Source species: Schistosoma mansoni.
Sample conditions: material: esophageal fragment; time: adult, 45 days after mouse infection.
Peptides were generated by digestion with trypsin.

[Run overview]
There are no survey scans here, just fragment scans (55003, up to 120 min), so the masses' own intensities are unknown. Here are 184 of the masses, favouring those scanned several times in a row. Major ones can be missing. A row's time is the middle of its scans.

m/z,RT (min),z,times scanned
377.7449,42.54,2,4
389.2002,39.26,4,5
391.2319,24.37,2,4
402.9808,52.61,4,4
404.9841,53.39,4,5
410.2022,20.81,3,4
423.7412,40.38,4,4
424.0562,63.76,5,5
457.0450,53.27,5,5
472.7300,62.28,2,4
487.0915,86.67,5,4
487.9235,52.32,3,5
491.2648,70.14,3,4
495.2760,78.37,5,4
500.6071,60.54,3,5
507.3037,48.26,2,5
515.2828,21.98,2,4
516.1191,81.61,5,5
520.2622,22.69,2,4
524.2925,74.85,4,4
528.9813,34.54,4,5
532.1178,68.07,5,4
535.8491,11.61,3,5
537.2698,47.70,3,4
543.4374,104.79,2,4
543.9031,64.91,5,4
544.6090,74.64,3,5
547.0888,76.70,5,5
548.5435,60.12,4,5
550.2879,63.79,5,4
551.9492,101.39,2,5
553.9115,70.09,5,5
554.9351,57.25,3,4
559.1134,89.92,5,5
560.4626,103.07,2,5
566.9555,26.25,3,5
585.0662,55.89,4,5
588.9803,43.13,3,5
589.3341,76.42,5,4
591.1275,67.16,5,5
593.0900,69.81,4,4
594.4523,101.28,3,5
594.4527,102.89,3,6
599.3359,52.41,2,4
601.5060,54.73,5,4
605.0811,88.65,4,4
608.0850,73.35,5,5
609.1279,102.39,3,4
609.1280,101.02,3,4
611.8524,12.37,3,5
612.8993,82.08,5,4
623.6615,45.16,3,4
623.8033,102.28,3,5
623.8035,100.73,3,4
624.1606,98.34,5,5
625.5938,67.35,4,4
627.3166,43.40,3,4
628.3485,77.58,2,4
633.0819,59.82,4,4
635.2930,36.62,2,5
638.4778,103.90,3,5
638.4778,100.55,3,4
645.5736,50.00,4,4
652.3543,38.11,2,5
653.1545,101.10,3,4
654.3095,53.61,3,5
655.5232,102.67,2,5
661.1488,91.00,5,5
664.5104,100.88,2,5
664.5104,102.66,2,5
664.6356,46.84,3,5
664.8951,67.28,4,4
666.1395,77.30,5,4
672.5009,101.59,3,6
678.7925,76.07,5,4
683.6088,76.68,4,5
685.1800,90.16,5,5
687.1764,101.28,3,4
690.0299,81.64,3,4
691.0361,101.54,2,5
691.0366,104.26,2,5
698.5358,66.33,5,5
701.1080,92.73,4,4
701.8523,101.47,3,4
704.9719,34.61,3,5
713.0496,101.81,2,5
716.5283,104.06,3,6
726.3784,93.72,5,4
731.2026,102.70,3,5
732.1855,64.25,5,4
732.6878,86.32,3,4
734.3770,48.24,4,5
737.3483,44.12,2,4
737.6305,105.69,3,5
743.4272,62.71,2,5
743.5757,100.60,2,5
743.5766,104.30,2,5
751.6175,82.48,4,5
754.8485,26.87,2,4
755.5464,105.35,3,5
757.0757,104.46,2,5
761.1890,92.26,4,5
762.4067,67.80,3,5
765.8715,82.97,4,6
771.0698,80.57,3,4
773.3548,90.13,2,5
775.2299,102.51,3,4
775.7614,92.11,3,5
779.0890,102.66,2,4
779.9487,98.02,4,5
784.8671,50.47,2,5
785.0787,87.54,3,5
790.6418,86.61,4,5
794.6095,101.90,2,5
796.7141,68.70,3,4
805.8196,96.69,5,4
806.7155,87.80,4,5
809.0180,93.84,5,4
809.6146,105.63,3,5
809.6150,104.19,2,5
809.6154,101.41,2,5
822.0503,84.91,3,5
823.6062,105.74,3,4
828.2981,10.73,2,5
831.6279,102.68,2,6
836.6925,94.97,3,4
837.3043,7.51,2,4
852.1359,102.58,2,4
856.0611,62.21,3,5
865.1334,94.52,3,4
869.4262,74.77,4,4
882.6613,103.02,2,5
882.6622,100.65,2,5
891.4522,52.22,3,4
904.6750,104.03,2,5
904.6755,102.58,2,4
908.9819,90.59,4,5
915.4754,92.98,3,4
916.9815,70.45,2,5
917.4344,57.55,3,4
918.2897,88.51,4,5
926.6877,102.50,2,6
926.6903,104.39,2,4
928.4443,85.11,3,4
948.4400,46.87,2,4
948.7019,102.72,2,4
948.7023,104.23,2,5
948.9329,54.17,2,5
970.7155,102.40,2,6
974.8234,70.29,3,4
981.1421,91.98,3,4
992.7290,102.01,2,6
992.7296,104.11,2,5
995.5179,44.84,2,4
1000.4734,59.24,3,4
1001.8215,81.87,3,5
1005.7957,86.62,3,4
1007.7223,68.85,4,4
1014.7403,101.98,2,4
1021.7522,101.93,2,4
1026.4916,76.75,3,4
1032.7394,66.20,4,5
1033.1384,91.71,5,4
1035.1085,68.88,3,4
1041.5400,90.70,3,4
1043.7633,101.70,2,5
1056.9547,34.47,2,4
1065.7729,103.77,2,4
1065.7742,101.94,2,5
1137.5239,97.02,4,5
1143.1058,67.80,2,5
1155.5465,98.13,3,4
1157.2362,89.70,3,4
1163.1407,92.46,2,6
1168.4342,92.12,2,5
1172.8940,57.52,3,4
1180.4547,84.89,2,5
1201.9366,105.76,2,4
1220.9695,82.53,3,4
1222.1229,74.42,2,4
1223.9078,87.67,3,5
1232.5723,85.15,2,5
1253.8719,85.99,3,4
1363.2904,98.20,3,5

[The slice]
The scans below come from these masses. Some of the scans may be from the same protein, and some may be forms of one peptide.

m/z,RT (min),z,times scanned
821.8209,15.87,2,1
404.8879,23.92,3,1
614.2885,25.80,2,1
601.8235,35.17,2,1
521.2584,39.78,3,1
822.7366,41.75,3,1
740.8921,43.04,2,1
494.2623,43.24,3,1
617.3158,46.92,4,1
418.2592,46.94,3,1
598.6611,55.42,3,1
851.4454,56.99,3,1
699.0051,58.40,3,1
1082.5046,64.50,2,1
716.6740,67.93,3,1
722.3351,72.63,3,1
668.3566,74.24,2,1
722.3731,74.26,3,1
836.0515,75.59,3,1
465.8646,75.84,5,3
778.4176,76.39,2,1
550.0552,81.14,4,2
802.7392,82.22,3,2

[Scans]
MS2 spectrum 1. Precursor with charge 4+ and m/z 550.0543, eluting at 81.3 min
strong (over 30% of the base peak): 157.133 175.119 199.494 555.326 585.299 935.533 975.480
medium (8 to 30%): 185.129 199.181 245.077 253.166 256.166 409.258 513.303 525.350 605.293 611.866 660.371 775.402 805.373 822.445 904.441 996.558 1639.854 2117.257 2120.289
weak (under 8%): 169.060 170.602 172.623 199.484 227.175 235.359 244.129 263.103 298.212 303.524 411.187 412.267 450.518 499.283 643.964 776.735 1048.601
Peptide: GLKDVFDEAILAALRPPTDR
Confidence in the match: high
Runners-up: none
Source protein: Cell polarity protein (G4VC76)
Assignments: 175.12: y1, 585.30: y5, 975.48: b9, 555.33: y10²⁺, 157.13: int. AI-CO, 513.30: b5, 185.13: int. AI, 996.56: y9, 245.08: int. DE, 611.87: y11²⁺, 256.17: int. LAA, 904.44: b8, 660.37: b6, 199.18: int. IL-CO, 775.40: b7, 298.21: int. AIL, 412.27: int. AALR, 411.19: int. PPTD, 227.18: int. IL, 263.10: int. FD, 244.13: int. KD

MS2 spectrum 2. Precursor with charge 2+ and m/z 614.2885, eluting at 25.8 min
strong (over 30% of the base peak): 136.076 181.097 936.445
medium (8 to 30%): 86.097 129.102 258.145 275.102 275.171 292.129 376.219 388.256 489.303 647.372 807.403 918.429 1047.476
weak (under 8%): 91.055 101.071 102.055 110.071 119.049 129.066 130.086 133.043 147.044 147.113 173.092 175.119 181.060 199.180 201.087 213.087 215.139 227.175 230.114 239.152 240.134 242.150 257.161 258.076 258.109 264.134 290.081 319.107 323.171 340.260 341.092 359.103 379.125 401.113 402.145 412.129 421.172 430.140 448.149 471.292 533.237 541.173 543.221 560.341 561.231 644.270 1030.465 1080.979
Peptide: YQEC(+57.02)SALTQK
Confidence in the match: very high
Runners-up: none
Source protein: Cell polarity protein (G4VC76)
Assignments: 136.08: imm Y, 936.45: y8, 376.22: y3, 292.13: b2, 807.40: y7, 1047.48: y9-NH3, 258.15: y2-NH3, 275.10: b2-NH3, 647.37: y6, 129.10: y1-H2O, 275.17: y2, 918.43: y8-H2O, 489.30: y4, 86.10: imm L/I, 257.16: y2-H2O, 147.11: y1, 560.34: y5, 230.11: int. TQ, 130.09: y1-NH3, 215.14: int. LT, 101.07: imm Q, 421.17: b3, 258.11: int. QE, 471.29: y4-H2O, 319.11: int. C(+57.02)SA, 102.06: imm E, 133.04: imm C(cam), 448.15: int. EC(+57.02)SA, 264.13: a2, 290.08: int. EC(+57.02)

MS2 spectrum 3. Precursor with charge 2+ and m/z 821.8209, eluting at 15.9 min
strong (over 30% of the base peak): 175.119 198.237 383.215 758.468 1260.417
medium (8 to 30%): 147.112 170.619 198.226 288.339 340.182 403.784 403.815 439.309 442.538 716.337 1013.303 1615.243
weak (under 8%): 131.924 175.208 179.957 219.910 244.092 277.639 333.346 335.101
Peptide: SC(+57.02)SYC(+57.02)SDERDHAR
Confidence in the match: high
Runners-up: none
Source protein: Hexosyltransferase (A0A3Q0KPS3)
Assignments: 383.22: y3, 1260.42: b10, 175.12: y1, 335.10: b3

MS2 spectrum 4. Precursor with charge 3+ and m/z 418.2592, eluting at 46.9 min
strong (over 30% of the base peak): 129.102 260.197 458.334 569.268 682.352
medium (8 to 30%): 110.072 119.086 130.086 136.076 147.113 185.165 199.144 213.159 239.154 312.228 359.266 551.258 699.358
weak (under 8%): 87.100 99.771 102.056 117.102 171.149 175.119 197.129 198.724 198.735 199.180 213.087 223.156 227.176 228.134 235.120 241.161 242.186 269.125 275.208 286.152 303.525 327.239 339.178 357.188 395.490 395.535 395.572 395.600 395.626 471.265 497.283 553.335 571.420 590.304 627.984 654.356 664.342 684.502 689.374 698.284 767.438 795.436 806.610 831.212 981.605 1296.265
Peptide: ERAPDLIVVIK
Confidence in the match: very high
Runners-up: none
Source protein: Hexosyltransferase (A0A3Q0KPS3)
Assignments: 569.27: b5, 682.35: b6, 129.10: y1-H2O, 458.33: y4, 260.20: y2, 147.11: y1, 359.27: y3, 551.26: b5-H2O, 130.09: y1-NH3, 199.14: int. VV, 213.16: int. IV, 185.17: int. IV-CO, 312.23: int. IVV, 339.18: b3-H2O, 571.42: y5, 171.15: int. VV-CO, 664.34: b6-H2O, 102.06: a1, 269.13: b2-NH3, 286.15: b2, 357.19: b3, 795.44: b7, 242.19: y2-H2O, 654.36: a6, 199.18: int. LI-CO, 767.44: a7, 213.09: int. PD, 227.18: int. LI, 684.50: y6

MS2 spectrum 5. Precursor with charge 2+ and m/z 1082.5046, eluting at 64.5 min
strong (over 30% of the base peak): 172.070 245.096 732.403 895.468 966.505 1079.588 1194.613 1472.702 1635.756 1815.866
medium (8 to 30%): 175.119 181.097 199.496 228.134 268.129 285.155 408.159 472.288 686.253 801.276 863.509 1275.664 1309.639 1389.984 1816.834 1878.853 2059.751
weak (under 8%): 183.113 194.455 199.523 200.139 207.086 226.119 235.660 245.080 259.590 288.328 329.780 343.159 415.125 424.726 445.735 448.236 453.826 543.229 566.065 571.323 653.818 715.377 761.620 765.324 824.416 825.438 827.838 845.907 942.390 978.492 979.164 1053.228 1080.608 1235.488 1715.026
Peptide: NGIPM(+15.99)YYDDLAYPYPSIR
Confidence in the match: very high
Runners-up: none
Source protein: Cytochrome-c oxidase (G4VS06)
Assignments: 732.40: y6, 895.47: y7, 1472.70: y12, 1079.59: y9, 1815.87: y15-CH4SO, 245.10: int. PM(+15.99), 172.07: b2, 1635.76: y13, 966.51: y8, 1194.61: y10, 1309.64: y11, 285.16: b3, 472.29: y4, 801.28: int. PM(+15.99)YYDD, 408.16: int. PM(+15.99)Y, 686.25: int. PM(+15.99)YYD, 268.13: b3-NH3, 175.12: y1, 715.38: y6-NH3

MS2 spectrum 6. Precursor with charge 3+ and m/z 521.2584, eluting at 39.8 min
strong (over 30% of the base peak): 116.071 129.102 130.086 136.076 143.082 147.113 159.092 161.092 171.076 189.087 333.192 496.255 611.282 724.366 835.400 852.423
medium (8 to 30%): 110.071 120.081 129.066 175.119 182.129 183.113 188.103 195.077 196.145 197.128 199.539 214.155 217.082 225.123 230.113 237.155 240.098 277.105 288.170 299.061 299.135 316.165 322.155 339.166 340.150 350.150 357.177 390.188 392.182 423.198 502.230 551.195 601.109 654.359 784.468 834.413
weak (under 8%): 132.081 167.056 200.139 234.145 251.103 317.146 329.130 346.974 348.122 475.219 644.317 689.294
Peptide: unknown
A peptide near this m/z would explain some peaks: STQIDYWK (2+), giving 147.11: y1, 189.09: b2, 317.15: b3, 333.19: y2, 496.26: y3, 611.28: y4, 724.37: y5, 852.42: y6

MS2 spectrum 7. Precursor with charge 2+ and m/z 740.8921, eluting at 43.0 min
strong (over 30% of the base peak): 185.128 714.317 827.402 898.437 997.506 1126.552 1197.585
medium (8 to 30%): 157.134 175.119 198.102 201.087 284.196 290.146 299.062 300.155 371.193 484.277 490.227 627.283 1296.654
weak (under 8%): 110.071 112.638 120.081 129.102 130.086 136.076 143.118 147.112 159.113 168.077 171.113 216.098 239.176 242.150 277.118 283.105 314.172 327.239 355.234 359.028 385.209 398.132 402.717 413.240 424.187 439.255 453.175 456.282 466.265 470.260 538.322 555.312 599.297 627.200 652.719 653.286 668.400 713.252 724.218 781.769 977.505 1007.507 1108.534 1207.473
Peptide: LAVAEVALSHAEDR
Confidence in the match: very high
Runners-up: none
Source protein: Tropomyosin-2 (G4VN73)
Assignments: 898.44: y8, 1197.59: y11, 997.51: y9, 714.32: y6, 827.40: y7, 1126.55: y10, 185.13: b2, 284.20: b3, 175.12: y1, 627.28: y5, 300.16: int. VAE, 484.28: b5, 371.19: int. AVAE, 490.23: y4, 157.13: a2, 1296.65: y12, 290.15: y2, 201.09: int. AE, 171.11: int. AV, 355.23: b4, 110.07: imm H, 242.15: int. AVA, 1108.53: y10-H2O, 456.28: a5, 413.24: int. EVAL, 143.12: int. AV-CO, 327.24: a4, 453.18: int. HAED, 599.30: y11²⁺, 466.27: b5-H2O

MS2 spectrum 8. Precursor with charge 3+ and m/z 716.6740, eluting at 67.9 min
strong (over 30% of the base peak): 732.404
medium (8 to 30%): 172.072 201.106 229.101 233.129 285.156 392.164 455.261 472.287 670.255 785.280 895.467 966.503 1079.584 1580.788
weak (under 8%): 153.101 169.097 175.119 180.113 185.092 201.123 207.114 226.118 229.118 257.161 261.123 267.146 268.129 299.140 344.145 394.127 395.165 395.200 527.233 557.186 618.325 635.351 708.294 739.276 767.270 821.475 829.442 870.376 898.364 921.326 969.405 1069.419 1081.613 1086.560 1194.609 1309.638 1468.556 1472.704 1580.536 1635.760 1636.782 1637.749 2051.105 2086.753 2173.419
Against scan 5, this peptide measures about 15.99 Da lighter. The peaks in common include that scan's y6, y7, y8, y9, y10, y11, y12 and y13.
Peptide: NGIPMYYDDLAYPYPSIR
Confidence in the match: very high
Runners-up: none
Source protein: Cytochrome-c oxidase (G4VS06)
Assignments: 732.40: y6, 472.29: y4, 895.47: y7, 285.16: b3, 966.50: y8, 172.07: b2, 785.28: int. PMYYDD, 229.10: int. PM, 233.13: int. YP-CO, 392.16: int. PMY, 201.11: int. PM-CO, 455.26: y4-NH3, 1079.58: y9, 670.26: int. PMYYD, 1194.61: y10, 635.35: y5, 261.12: int. YP, 1309.64: y11, 175.12: y1, 1635.76: y13, 268.13: b3-NH3, 1472.70: y12, 557.19: int. YYDD, 267.15: b3-H2O, 257.16: a3, 1069.42: b9, 618.33: y5-NH3, 185.09: int. PS, 201.12: int. SI, 394.13: int. YDD, 344.15: int. DDL, 229.12: int. DL

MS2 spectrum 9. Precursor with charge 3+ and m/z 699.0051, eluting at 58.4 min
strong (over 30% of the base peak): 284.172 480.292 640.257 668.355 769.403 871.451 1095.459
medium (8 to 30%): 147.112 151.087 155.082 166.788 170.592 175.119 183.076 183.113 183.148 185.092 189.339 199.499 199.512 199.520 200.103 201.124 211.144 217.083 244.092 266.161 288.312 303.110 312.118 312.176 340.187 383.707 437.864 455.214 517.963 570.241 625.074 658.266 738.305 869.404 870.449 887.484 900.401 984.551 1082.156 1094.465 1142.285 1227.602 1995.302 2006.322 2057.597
Peptide: QAEVDDPLEDLTTGMPVHK
Confidence in the match: very high
Runners-up: none
Source protein: V-type proton ATPase subunit a (A0A3Q0KEU1)
Assignments: 480.29: y4, 284.17: y2, 640.26: b6-H2O, 769.40: y7, 668.36: y6, 1227.60: y11, 455.21: int. DPLE, 1094.47: b10-H2O, 147.11: y1, 658.27: b6, 312.12: b3-NH3, 340.19: int. PLE, 183.15: int. PL-CO, 266.16: y2-H2O, 183.08: b2-NH3, 211.14: int. PL, 870.45: y8, 200.10: b2

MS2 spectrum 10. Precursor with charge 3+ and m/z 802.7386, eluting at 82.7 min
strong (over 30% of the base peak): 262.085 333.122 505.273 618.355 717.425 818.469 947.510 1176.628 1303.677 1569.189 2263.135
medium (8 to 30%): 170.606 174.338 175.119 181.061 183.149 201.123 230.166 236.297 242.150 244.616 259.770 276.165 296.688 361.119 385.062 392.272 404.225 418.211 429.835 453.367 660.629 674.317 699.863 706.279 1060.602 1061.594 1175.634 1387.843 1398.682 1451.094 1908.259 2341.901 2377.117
Peptide: NM(+15.99)AIEVMGQIQDLETVLTQTR
Confidence in the match: very high
Runners-up: none
Source protein: V-type proton ATPase subunit a (A0A3Q0KEU1)
Assignments: 618.36: y5, 505.27: y4, 947.51: y8, 818.47: y7, 333.12: b3, 717.43: y6, 262.09: b2, 1303.68: y11, 1175.63: y10, 1060.60: y9, 201.12: int. TV, 674.32: b6, 404.23: y3, 175.12: y1, 276.17: y2, 242.15: int. QI

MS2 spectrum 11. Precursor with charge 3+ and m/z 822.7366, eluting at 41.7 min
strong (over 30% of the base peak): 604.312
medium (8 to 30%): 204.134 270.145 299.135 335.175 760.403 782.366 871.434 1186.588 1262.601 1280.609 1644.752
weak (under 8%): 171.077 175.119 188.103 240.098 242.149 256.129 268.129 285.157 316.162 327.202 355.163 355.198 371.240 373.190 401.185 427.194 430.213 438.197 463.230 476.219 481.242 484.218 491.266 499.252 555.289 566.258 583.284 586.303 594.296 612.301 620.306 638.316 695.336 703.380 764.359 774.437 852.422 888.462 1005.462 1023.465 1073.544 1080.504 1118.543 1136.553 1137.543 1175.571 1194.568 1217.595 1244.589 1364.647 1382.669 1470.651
Peptide: unassigned

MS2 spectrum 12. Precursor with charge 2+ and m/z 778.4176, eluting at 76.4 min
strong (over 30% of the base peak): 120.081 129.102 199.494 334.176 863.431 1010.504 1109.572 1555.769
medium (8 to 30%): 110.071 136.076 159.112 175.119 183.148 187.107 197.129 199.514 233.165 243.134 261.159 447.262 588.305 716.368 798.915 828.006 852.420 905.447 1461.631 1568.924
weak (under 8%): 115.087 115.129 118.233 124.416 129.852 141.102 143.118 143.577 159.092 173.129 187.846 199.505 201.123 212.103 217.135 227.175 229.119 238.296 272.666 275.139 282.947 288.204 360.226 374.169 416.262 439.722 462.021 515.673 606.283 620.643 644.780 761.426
Peptide: SVFLVFFQGDQLR
Confidence in the match: very high
Runners-up: none
Source protein: V-type proton ATPase subunit a (A0A3Q0KEU1)
Assignments: 120.08: imm F, 1010.50: y8, 334.18: b3, 1109.57: y9, 863.43: y7, 175.12: y1, 233.17: int. FL-CO, 159.11: a2, 261.16: int. FL, 187.11: b2, 447.26: b4, 588.31: y5, 716.37: y6, 416.26: y3, 288.20: y2, 360.23: int. VFL

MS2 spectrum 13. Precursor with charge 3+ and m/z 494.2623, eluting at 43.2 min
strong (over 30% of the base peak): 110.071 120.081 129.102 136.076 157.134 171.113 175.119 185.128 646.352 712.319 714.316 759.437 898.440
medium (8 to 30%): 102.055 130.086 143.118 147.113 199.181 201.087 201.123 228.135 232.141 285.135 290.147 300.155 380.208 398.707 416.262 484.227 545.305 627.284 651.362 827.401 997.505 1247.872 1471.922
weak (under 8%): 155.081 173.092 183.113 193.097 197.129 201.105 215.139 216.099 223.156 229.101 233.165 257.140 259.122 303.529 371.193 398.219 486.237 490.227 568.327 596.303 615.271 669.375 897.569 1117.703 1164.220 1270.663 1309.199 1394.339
The same neutral mass as scan 7, in a different charge state and at about the same time. Shared peaks include that scan's y1, y2, y4, y5, y6, y7, y8 and y9.
Peptide: LAVAEVALSHAEDR
Confidence in the match: very high
Runners-up: none
Source protein: Tropomyosin-2 (G4VN73)
Assignments: 110.07: imm H, 898.44: y8, 714.32: y6, 175.12: y1, 157.13: a2, 185.13: b2, 300.16: int. VAE, 827.40: y7, 627.28: y5, 102.06: imm E, 290.15: y2, 997.51: y9, 490.23: y4, 371.19: int. AVAE
Another precursor seems to contribute: HFLIGTVPMHDGR (3+), giving 232.14: y2, 285.14: b2, 398.22: b3, 484.23: y4, 568.33: b5, 615.27: y5, 669.38: b6, 712.32: y6

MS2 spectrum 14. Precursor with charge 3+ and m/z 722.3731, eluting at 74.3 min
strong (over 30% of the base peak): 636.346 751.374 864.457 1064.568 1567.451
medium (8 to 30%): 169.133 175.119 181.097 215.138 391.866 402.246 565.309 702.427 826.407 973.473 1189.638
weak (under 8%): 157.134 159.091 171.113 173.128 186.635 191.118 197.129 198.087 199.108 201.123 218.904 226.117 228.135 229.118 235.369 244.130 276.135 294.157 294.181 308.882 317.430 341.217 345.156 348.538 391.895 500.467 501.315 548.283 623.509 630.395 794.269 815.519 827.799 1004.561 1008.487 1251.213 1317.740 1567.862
Peptide: TNKFTYAFQSIIDAYGVAR
Confidence in the match: very high
Runners-up: none
Source protein: V-type proton ATPase subunit a (A0A3Q0KEU1)
Assignments: 864.46: y8, 751.37: y7, 1064.57: y10, 636.35: y6, 565.31: y5, 175.12: y1, 402.25: y4, 826.41: b7, 973.47: b8, 198.09: b2-H2O, 173.13: int. SI-CO, 171.11: int. VA, 201.12: int. SI, 229.12: int. ID, 548.28: y5-NH3, 276.14: int. FQ, 228.14: int. GVA

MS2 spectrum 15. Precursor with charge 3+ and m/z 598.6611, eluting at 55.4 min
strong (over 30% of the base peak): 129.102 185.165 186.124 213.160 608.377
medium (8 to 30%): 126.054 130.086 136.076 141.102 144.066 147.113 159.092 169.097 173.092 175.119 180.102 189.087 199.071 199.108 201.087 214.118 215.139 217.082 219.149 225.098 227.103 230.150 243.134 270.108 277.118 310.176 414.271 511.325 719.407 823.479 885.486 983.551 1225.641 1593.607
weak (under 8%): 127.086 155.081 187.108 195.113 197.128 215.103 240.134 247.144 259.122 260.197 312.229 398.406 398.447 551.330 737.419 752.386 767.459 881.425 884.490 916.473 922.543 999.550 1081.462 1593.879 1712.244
Peptide: NVLELPEYKDAVLYK
Confidence in the match: high
Runners-up: none
Source protein: Cytochrome-c oxidase (G4VS06)
Assignments: 129.10: y1-H2O, 186.12: a2, 147.11: y1, 130.09: y1-NH3, 136.08: imm Y, 1225.64: y10, 214.12: b2, 310.18: y2, 999.55: y8

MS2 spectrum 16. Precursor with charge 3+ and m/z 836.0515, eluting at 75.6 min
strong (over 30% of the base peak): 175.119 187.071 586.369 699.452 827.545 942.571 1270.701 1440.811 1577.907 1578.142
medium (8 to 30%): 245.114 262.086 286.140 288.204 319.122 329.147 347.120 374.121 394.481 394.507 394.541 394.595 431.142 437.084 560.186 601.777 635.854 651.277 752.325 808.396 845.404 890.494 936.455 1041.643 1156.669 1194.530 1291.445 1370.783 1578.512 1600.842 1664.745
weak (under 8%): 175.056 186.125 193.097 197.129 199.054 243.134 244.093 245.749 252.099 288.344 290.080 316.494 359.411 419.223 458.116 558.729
Peptide: C(+39.99)MVGEC(+57.02)WC(+57.02)AVNDVDKINLALR
Confidence in the match: moderate
Runners-up: none
Source protein: V-type proton ATPase subunit a (A0A3Q0KEU1), if the peptide is right
Assignments: 827.55: y7, 942.57: y8, 1270.70: y11, 586.37: y5, 1440.81: y13, 699.45: y6, 175.12: y1, 187.07: int. GE, 319.12: int. C(+57.02)W-CO, 1156.67: y10, 1600.84: y14, 374.12: b3, 431.14: b4, 1041.64: y9, 347.12: int. C(+57.02)W, 560.19: b5, 635.85: y11²⁺, 286.14: int. VGE, 288.20: y2, 329.15: int. VND, 262.09: int. EC(+57.02)-CO, 290.08: int. EC(+57.02)

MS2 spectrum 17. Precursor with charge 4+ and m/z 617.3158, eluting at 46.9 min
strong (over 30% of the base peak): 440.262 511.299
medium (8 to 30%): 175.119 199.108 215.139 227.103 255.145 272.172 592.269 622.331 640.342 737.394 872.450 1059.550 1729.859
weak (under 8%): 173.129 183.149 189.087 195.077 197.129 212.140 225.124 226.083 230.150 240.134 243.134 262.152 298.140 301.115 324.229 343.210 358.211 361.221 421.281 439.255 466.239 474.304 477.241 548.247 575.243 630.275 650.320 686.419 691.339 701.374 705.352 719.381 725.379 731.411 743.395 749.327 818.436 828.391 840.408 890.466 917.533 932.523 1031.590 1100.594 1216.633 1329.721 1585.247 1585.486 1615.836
Peptide: EIEKDKFPILDTGENPEAPAPR
Confidence in the match: very high
Runners-up: none
Source protein: V-type proton ATPase subunit a (A0A3Q0KEU1)
Assignments: 440.26: y4, 511.30: y5, 272.17: y2, 227.10: int. PE, 175.12: y1, 737.39: y7, 255.15: y2-NH3, 622.33: y6-H2O, 215.14: a2, 640.34: y6, 872.45: b7-H2O, 199.11: int. PE-CO, 1729.86: b15, 343.21: y3, 890.47: b7, 243.13: b2, 298.14: int. PEA, 725.38: b6-H2O, 439.26: int. PILD, 240.13: int. APA, 719.38: y7-H2O, 1615.84: b14, 225.12: b2-H2O, 301.12: int. GEN, 324.23: int. PIL, 743.40: b6, 1100.59: b9
Another precursor seems to contribute: TKQYEIC(+57.02)C(+57.02)QFKEYVDNTSR (4+), giving 230.15: b2, 262.15: y2, 358.21: b3, 477.24: y4, 592.27: y5, 650.32: b5, 691.34: y6

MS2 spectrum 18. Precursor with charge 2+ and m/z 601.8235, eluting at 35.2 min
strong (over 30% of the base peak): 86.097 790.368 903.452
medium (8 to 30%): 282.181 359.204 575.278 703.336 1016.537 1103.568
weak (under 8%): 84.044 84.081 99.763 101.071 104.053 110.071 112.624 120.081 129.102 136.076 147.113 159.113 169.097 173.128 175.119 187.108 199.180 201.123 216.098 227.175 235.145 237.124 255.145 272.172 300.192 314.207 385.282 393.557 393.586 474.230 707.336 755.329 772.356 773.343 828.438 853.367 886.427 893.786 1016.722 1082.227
Peptide: VSLISQTDSPR
Confidence in the match: very high
Runners-up: none
Source protein: V-type proton ATPase subunit a (A0A3Q0KEU1)
Assignments: 790.37: y7, 86.10: imm L/I, 903.45: y8, 282.18: b3-H2O, 359.20: y3, 703.34: y6, 575.28: y5, 1103.57: y10, 1016.54: y9, 187.11: b2, 199.18: int. LI-CO, 175.12: y1, 201.12: int. SL, 300.19: b3, 159.11: a2, 272.17: y2, 173.13: int. SL-CO, 772.36: y7-H2O, 255.15: y2-NH3, 84.04: imm Q-NH3, 227.18: int. LI, 474.23: y4, 169.10: b2-H2O, 773.34: y7-NH3, 101.07: imm Q, 314.21: int. SLI, 216.10: int. SQ, 886.43: y8-NH3

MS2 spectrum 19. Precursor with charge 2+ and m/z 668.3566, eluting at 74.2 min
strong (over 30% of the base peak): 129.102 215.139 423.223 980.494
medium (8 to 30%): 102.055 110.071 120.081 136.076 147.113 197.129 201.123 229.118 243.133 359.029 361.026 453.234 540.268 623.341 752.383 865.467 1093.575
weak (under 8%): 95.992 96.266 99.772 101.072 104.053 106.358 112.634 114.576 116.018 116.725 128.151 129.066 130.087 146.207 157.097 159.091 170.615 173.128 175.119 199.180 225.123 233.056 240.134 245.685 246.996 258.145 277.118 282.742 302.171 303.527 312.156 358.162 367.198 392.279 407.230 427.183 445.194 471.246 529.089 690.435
Peptide: EIIDLESIFEK
Confidence in the match: very high
Runners-up: none
Source protein: V-type proton ATPase subunit a (A0A3Q0KEU1)
Assignments: 215.14: a2, 980.49: y8, 423.22: y3, 129.10: y1-H2O, 229.12: int. ID, 1093.58: y9, 120.08: imm F, 243.13: b2, 752.38: y6, 623.34: y5, 201.12: int. SI, 147.11: y1, 865.47: y7, 102.06: a1, 453.23: b4-H2O, 358.16: int. DLE, 130.09: y1-NH3, 445.19: int. DLES, 225.12: b2-H2O, 471.25: b4, 258.15: y2-H2O, 277.12: int. FE, 173.13: int. SI-CO

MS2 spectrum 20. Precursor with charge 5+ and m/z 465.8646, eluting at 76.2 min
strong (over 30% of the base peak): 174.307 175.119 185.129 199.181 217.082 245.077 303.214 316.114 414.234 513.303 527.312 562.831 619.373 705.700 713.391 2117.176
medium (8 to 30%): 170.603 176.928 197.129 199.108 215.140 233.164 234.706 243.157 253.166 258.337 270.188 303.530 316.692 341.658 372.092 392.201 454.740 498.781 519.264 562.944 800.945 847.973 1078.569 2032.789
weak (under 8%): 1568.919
Relative to scan 1, this peptide measures about 128.10 Da heavier. The peaks in common include scan 1's b5. Moved by the same mass, divided by the ion's charge: scan 1's y1 to 303.21 (y2 here), y5 to 713.39 (y6 here), y10²⁺ to 619.37 (y11²⁺ here).
Peptide: GLKDVFDEAILAALRPPTDRK
Confidence in the match: high
Runners-up: none
Source protein: Cell polarity protein (G4VC76)
Assignments: 513.30: b5, 713.39: y6, 527.31: y9²⁺, 619.37: y11²⁺, 316.11: int. DEA, 303.21: y2, 562.83: y10²⁺, 414.23: b4, 199.11: b4-NH3²⁺

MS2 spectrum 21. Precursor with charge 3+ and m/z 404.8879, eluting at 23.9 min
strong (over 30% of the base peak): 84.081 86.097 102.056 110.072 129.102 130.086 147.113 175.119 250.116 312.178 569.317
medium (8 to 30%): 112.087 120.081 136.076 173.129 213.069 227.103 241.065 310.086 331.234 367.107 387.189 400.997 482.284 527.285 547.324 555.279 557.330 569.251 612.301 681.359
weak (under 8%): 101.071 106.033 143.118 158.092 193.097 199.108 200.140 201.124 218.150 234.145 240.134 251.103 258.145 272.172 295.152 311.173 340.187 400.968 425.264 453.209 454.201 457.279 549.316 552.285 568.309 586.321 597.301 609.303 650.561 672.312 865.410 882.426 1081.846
Peptide: FRNHTPEIAK
Confidence in the match: very high
Runners-up: none
Source protein: Cytochrome-c oxidase (G4VS06)
Assignments: 84.08: imm K-NH3, 86.10: imm L/I, 110.07: imm H, 129.10: y1-H2O, 130.09: y1-NH3, 147.11: y1, 102.06: imm E, 555.28: b4, 120.08: imm F, 527.29: a4, 557.33: y5, 331.23: y3, 112.09: imm R-NH3, 882.43: b7, 218.15: y2, 201.12: y2-NH3, 340.19: int. PEI, 200.14: y2-H2O

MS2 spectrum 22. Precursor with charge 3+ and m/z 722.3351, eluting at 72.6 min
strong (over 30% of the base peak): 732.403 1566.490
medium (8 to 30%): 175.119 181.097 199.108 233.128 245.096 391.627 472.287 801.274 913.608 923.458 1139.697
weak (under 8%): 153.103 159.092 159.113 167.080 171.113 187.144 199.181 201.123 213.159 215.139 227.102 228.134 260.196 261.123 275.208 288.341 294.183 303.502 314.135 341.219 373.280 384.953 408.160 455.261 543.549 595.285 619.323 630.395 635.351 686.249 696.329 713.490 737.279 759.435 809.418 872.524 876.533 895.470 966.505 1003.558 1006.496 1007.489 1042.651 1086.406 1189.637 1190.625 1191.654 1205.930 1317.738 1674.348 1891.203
Relative to scan 5, the neutral mass is about 0.99 Da heavier. Shared peaks include scan 5's y1, y4, y6, y7 and y8.
Peptide: N(+0.98)GIPM(+15.99)YYDDLAYPYPSIR
Confidence in the match: high
Runners-up: none
Source protein: Cytochrome-c oxidase (G4VS06)
Assignments: 732.40: y6, 472.29: y4, 801.27: int. PM(+15.99)YYDD, 175.12: y1, 635.35: y5, 895.47: y7, 455.26: y4-NH3, 686.25: int. PM(+15.99)YYD, 1086.41: b9, 408.16: int. PM(+15.99)Y, 966.51: y8, 228.13: y4-NH3²⁺

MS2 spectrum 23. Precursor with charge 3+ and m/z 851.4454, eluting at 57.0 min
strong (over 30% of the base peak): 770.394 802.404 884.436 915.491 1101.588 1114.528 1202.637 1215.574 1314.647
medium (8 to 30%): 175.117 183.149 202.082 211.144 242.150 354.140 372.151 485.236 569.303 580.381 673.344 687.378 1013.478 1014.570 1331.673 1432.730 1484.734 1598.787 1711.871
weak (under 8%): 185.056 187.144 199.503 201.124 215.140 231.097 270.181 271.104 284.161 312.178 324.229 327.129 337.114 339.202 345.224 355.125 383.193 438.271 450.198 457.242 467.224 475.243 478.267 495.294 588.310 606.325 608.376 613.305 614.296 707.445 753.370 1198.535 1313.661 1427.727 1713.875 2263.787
Peptide: SNSTLQPILNGIVTTENPPTYHR
Confidence in the match: very high
Runners-up: none
Source protein: V-type proton ATPase subunit a (A0A3Q0KEU1)
Assignments: 770.39: y6, 1314.65: y11, 1215.57: y10, 884.44: y7, 1114.53: y9, 202.08: b2, 1598.79: y14, 673.34: y5, 183.15: int. PI-CO, 211.14: int. PI, 1013.48: y8, 372.15: b4-H2O, 175.12: y1, 485.24: b5-H2O, 1711.87: y15, 242.15: int. LQ, 324.23: int. PIL, 271.10: b3-H2O, 608.38: int. PILNGI, 339.20: int. LQP, 201.12: int. VT, 312.18: y2, 495.29: int. PILNG, 475.24: y3, 438.27: int. PILN, 185.06: b2-NH3, 231.10: int. TE, 270.18: int. GIV, 187.14: int. TL-CO, 753.37: y6-NH3, 215.14: int. TL, 1427.73: y12

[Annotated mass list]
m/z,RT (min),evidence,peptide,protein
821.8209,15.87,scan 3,SC(+57.02)SYC(+57.02)SDERDHAR,Hexosyltransferase (A0A3Q0KPS3)
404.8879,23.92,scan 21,FRNHTPEIAK,Cytochrome-c oxidase (G4VS06)
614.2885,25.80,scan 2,YQEC(+57.02)SALTQK,Cell polarity protein (G4VC76)
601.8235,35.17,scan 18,VSLISQTDSPR,V-type proton ATPase subunit a (A0A3Q0KEU1)
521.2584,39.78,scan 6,not assigned,-
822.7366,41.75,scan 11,not assigned,-
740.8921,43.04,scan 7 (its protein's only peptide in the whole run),LAVAEVALSHAEDR,Tropomyosin-2 (G4VN73) (rests on one peptide)
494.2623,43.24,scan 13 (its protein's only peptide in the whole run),LAVAEVALSHAEDR,Tropomyosin-2 (G4VN73) (rests on one peptide)
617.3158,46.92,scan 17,EIEKDKFPILDTGENPEAPAPR,V-type proton ATPase subunit a (A0A3Q0KEU1)
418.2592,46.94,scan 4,ERAPDLIVVIK,Hexosyltransferase (A0A3Q0KPS3)
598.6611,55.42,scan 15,NVLELPEYKDAVLYK,Cytochrome-c oxidase (G4VS06)
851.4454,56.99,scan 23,SNSTLQPILNGIVTTENPPTYHR,V-type proton ATPase subunit a (A0A3Q0KEU1)
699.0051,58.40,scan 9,QAEVDDPLEDLTTGMPVHK,V-type proton ATPase subunit a (A0A3Q0KEU1)
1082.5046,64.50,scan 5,NGIPM(+15.99)YYDDLAYPYPSIR,Cytochrome-c oxidase (G4VS06)
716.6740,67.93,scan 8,NGIPMYYDDLAYPYPSIR,Cytochrome-c oxidase (G4VS06)
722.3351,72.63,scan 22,N(+0.98)GIPM(+15.99)YYDDLAYPYPSIR,Cytochrome-c oxidase (G4VS06)
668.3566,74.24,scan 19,EIIDLESIFEK,V-type proton ATPase subunit a (A0A3Q0KEU1)
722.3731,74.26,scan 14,TNKFTYAFQSIIDAYGVAR,V-type proton ATPase subunit a (A0A3Q0KEU1)
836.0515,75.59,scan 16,C(+39.99)MVGEC(+57.02)WC(+57.02)AVNDVDKINLALR (uncertain),"V-type proton ATPase subunit a (A0A3Q0KEU1), if the peptide is right"
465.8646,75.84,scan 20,GLKDVFDEAILAALRPPTDRK,Cell polarity protein (G4VC76)
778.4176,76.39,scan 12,SVFLVFFQGDQLR,V-type proton ATPase subunit a (A0A3Q0KEU1)
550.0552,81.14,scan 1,GLKDVFDEAILAALRPPTDR,Cell polarity protein (G4VC76)
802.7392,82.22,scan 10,NM(+15.99)AIEVMGQIQDLETVLTQTR,V-type proton ATPase subunit a (A0A3Q0KEU1)

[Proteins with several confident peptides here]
- Scans 1, 2 and 20: 3 peptides of Cell polarity protein (G4VC76). These scans cover residues 158-188 of its 195 residues.
- Scans 3 and 4: 2 peptides of Hexosyltransferase (A0A3Q0KPS3). These scans cover residues 191-214 of its 475 residues.
- Scans 5, 8, 15, 21 and 22: 3 peptides of Cytochrome-c oxidase (G4VS06). These scans cover residues 52-79 and 149-163 of its 188 residues.
- Scans 9, 10, 12, 14, 17, 18, 19 and 23: 8 peptides of V-type proton ATPase subunit a (A0A3Q0KEU1). These scans cover residues 71-103, 228-259, 285-305, 373-414 and 748-758 of its 890 residues. Scan 16 may belong here too.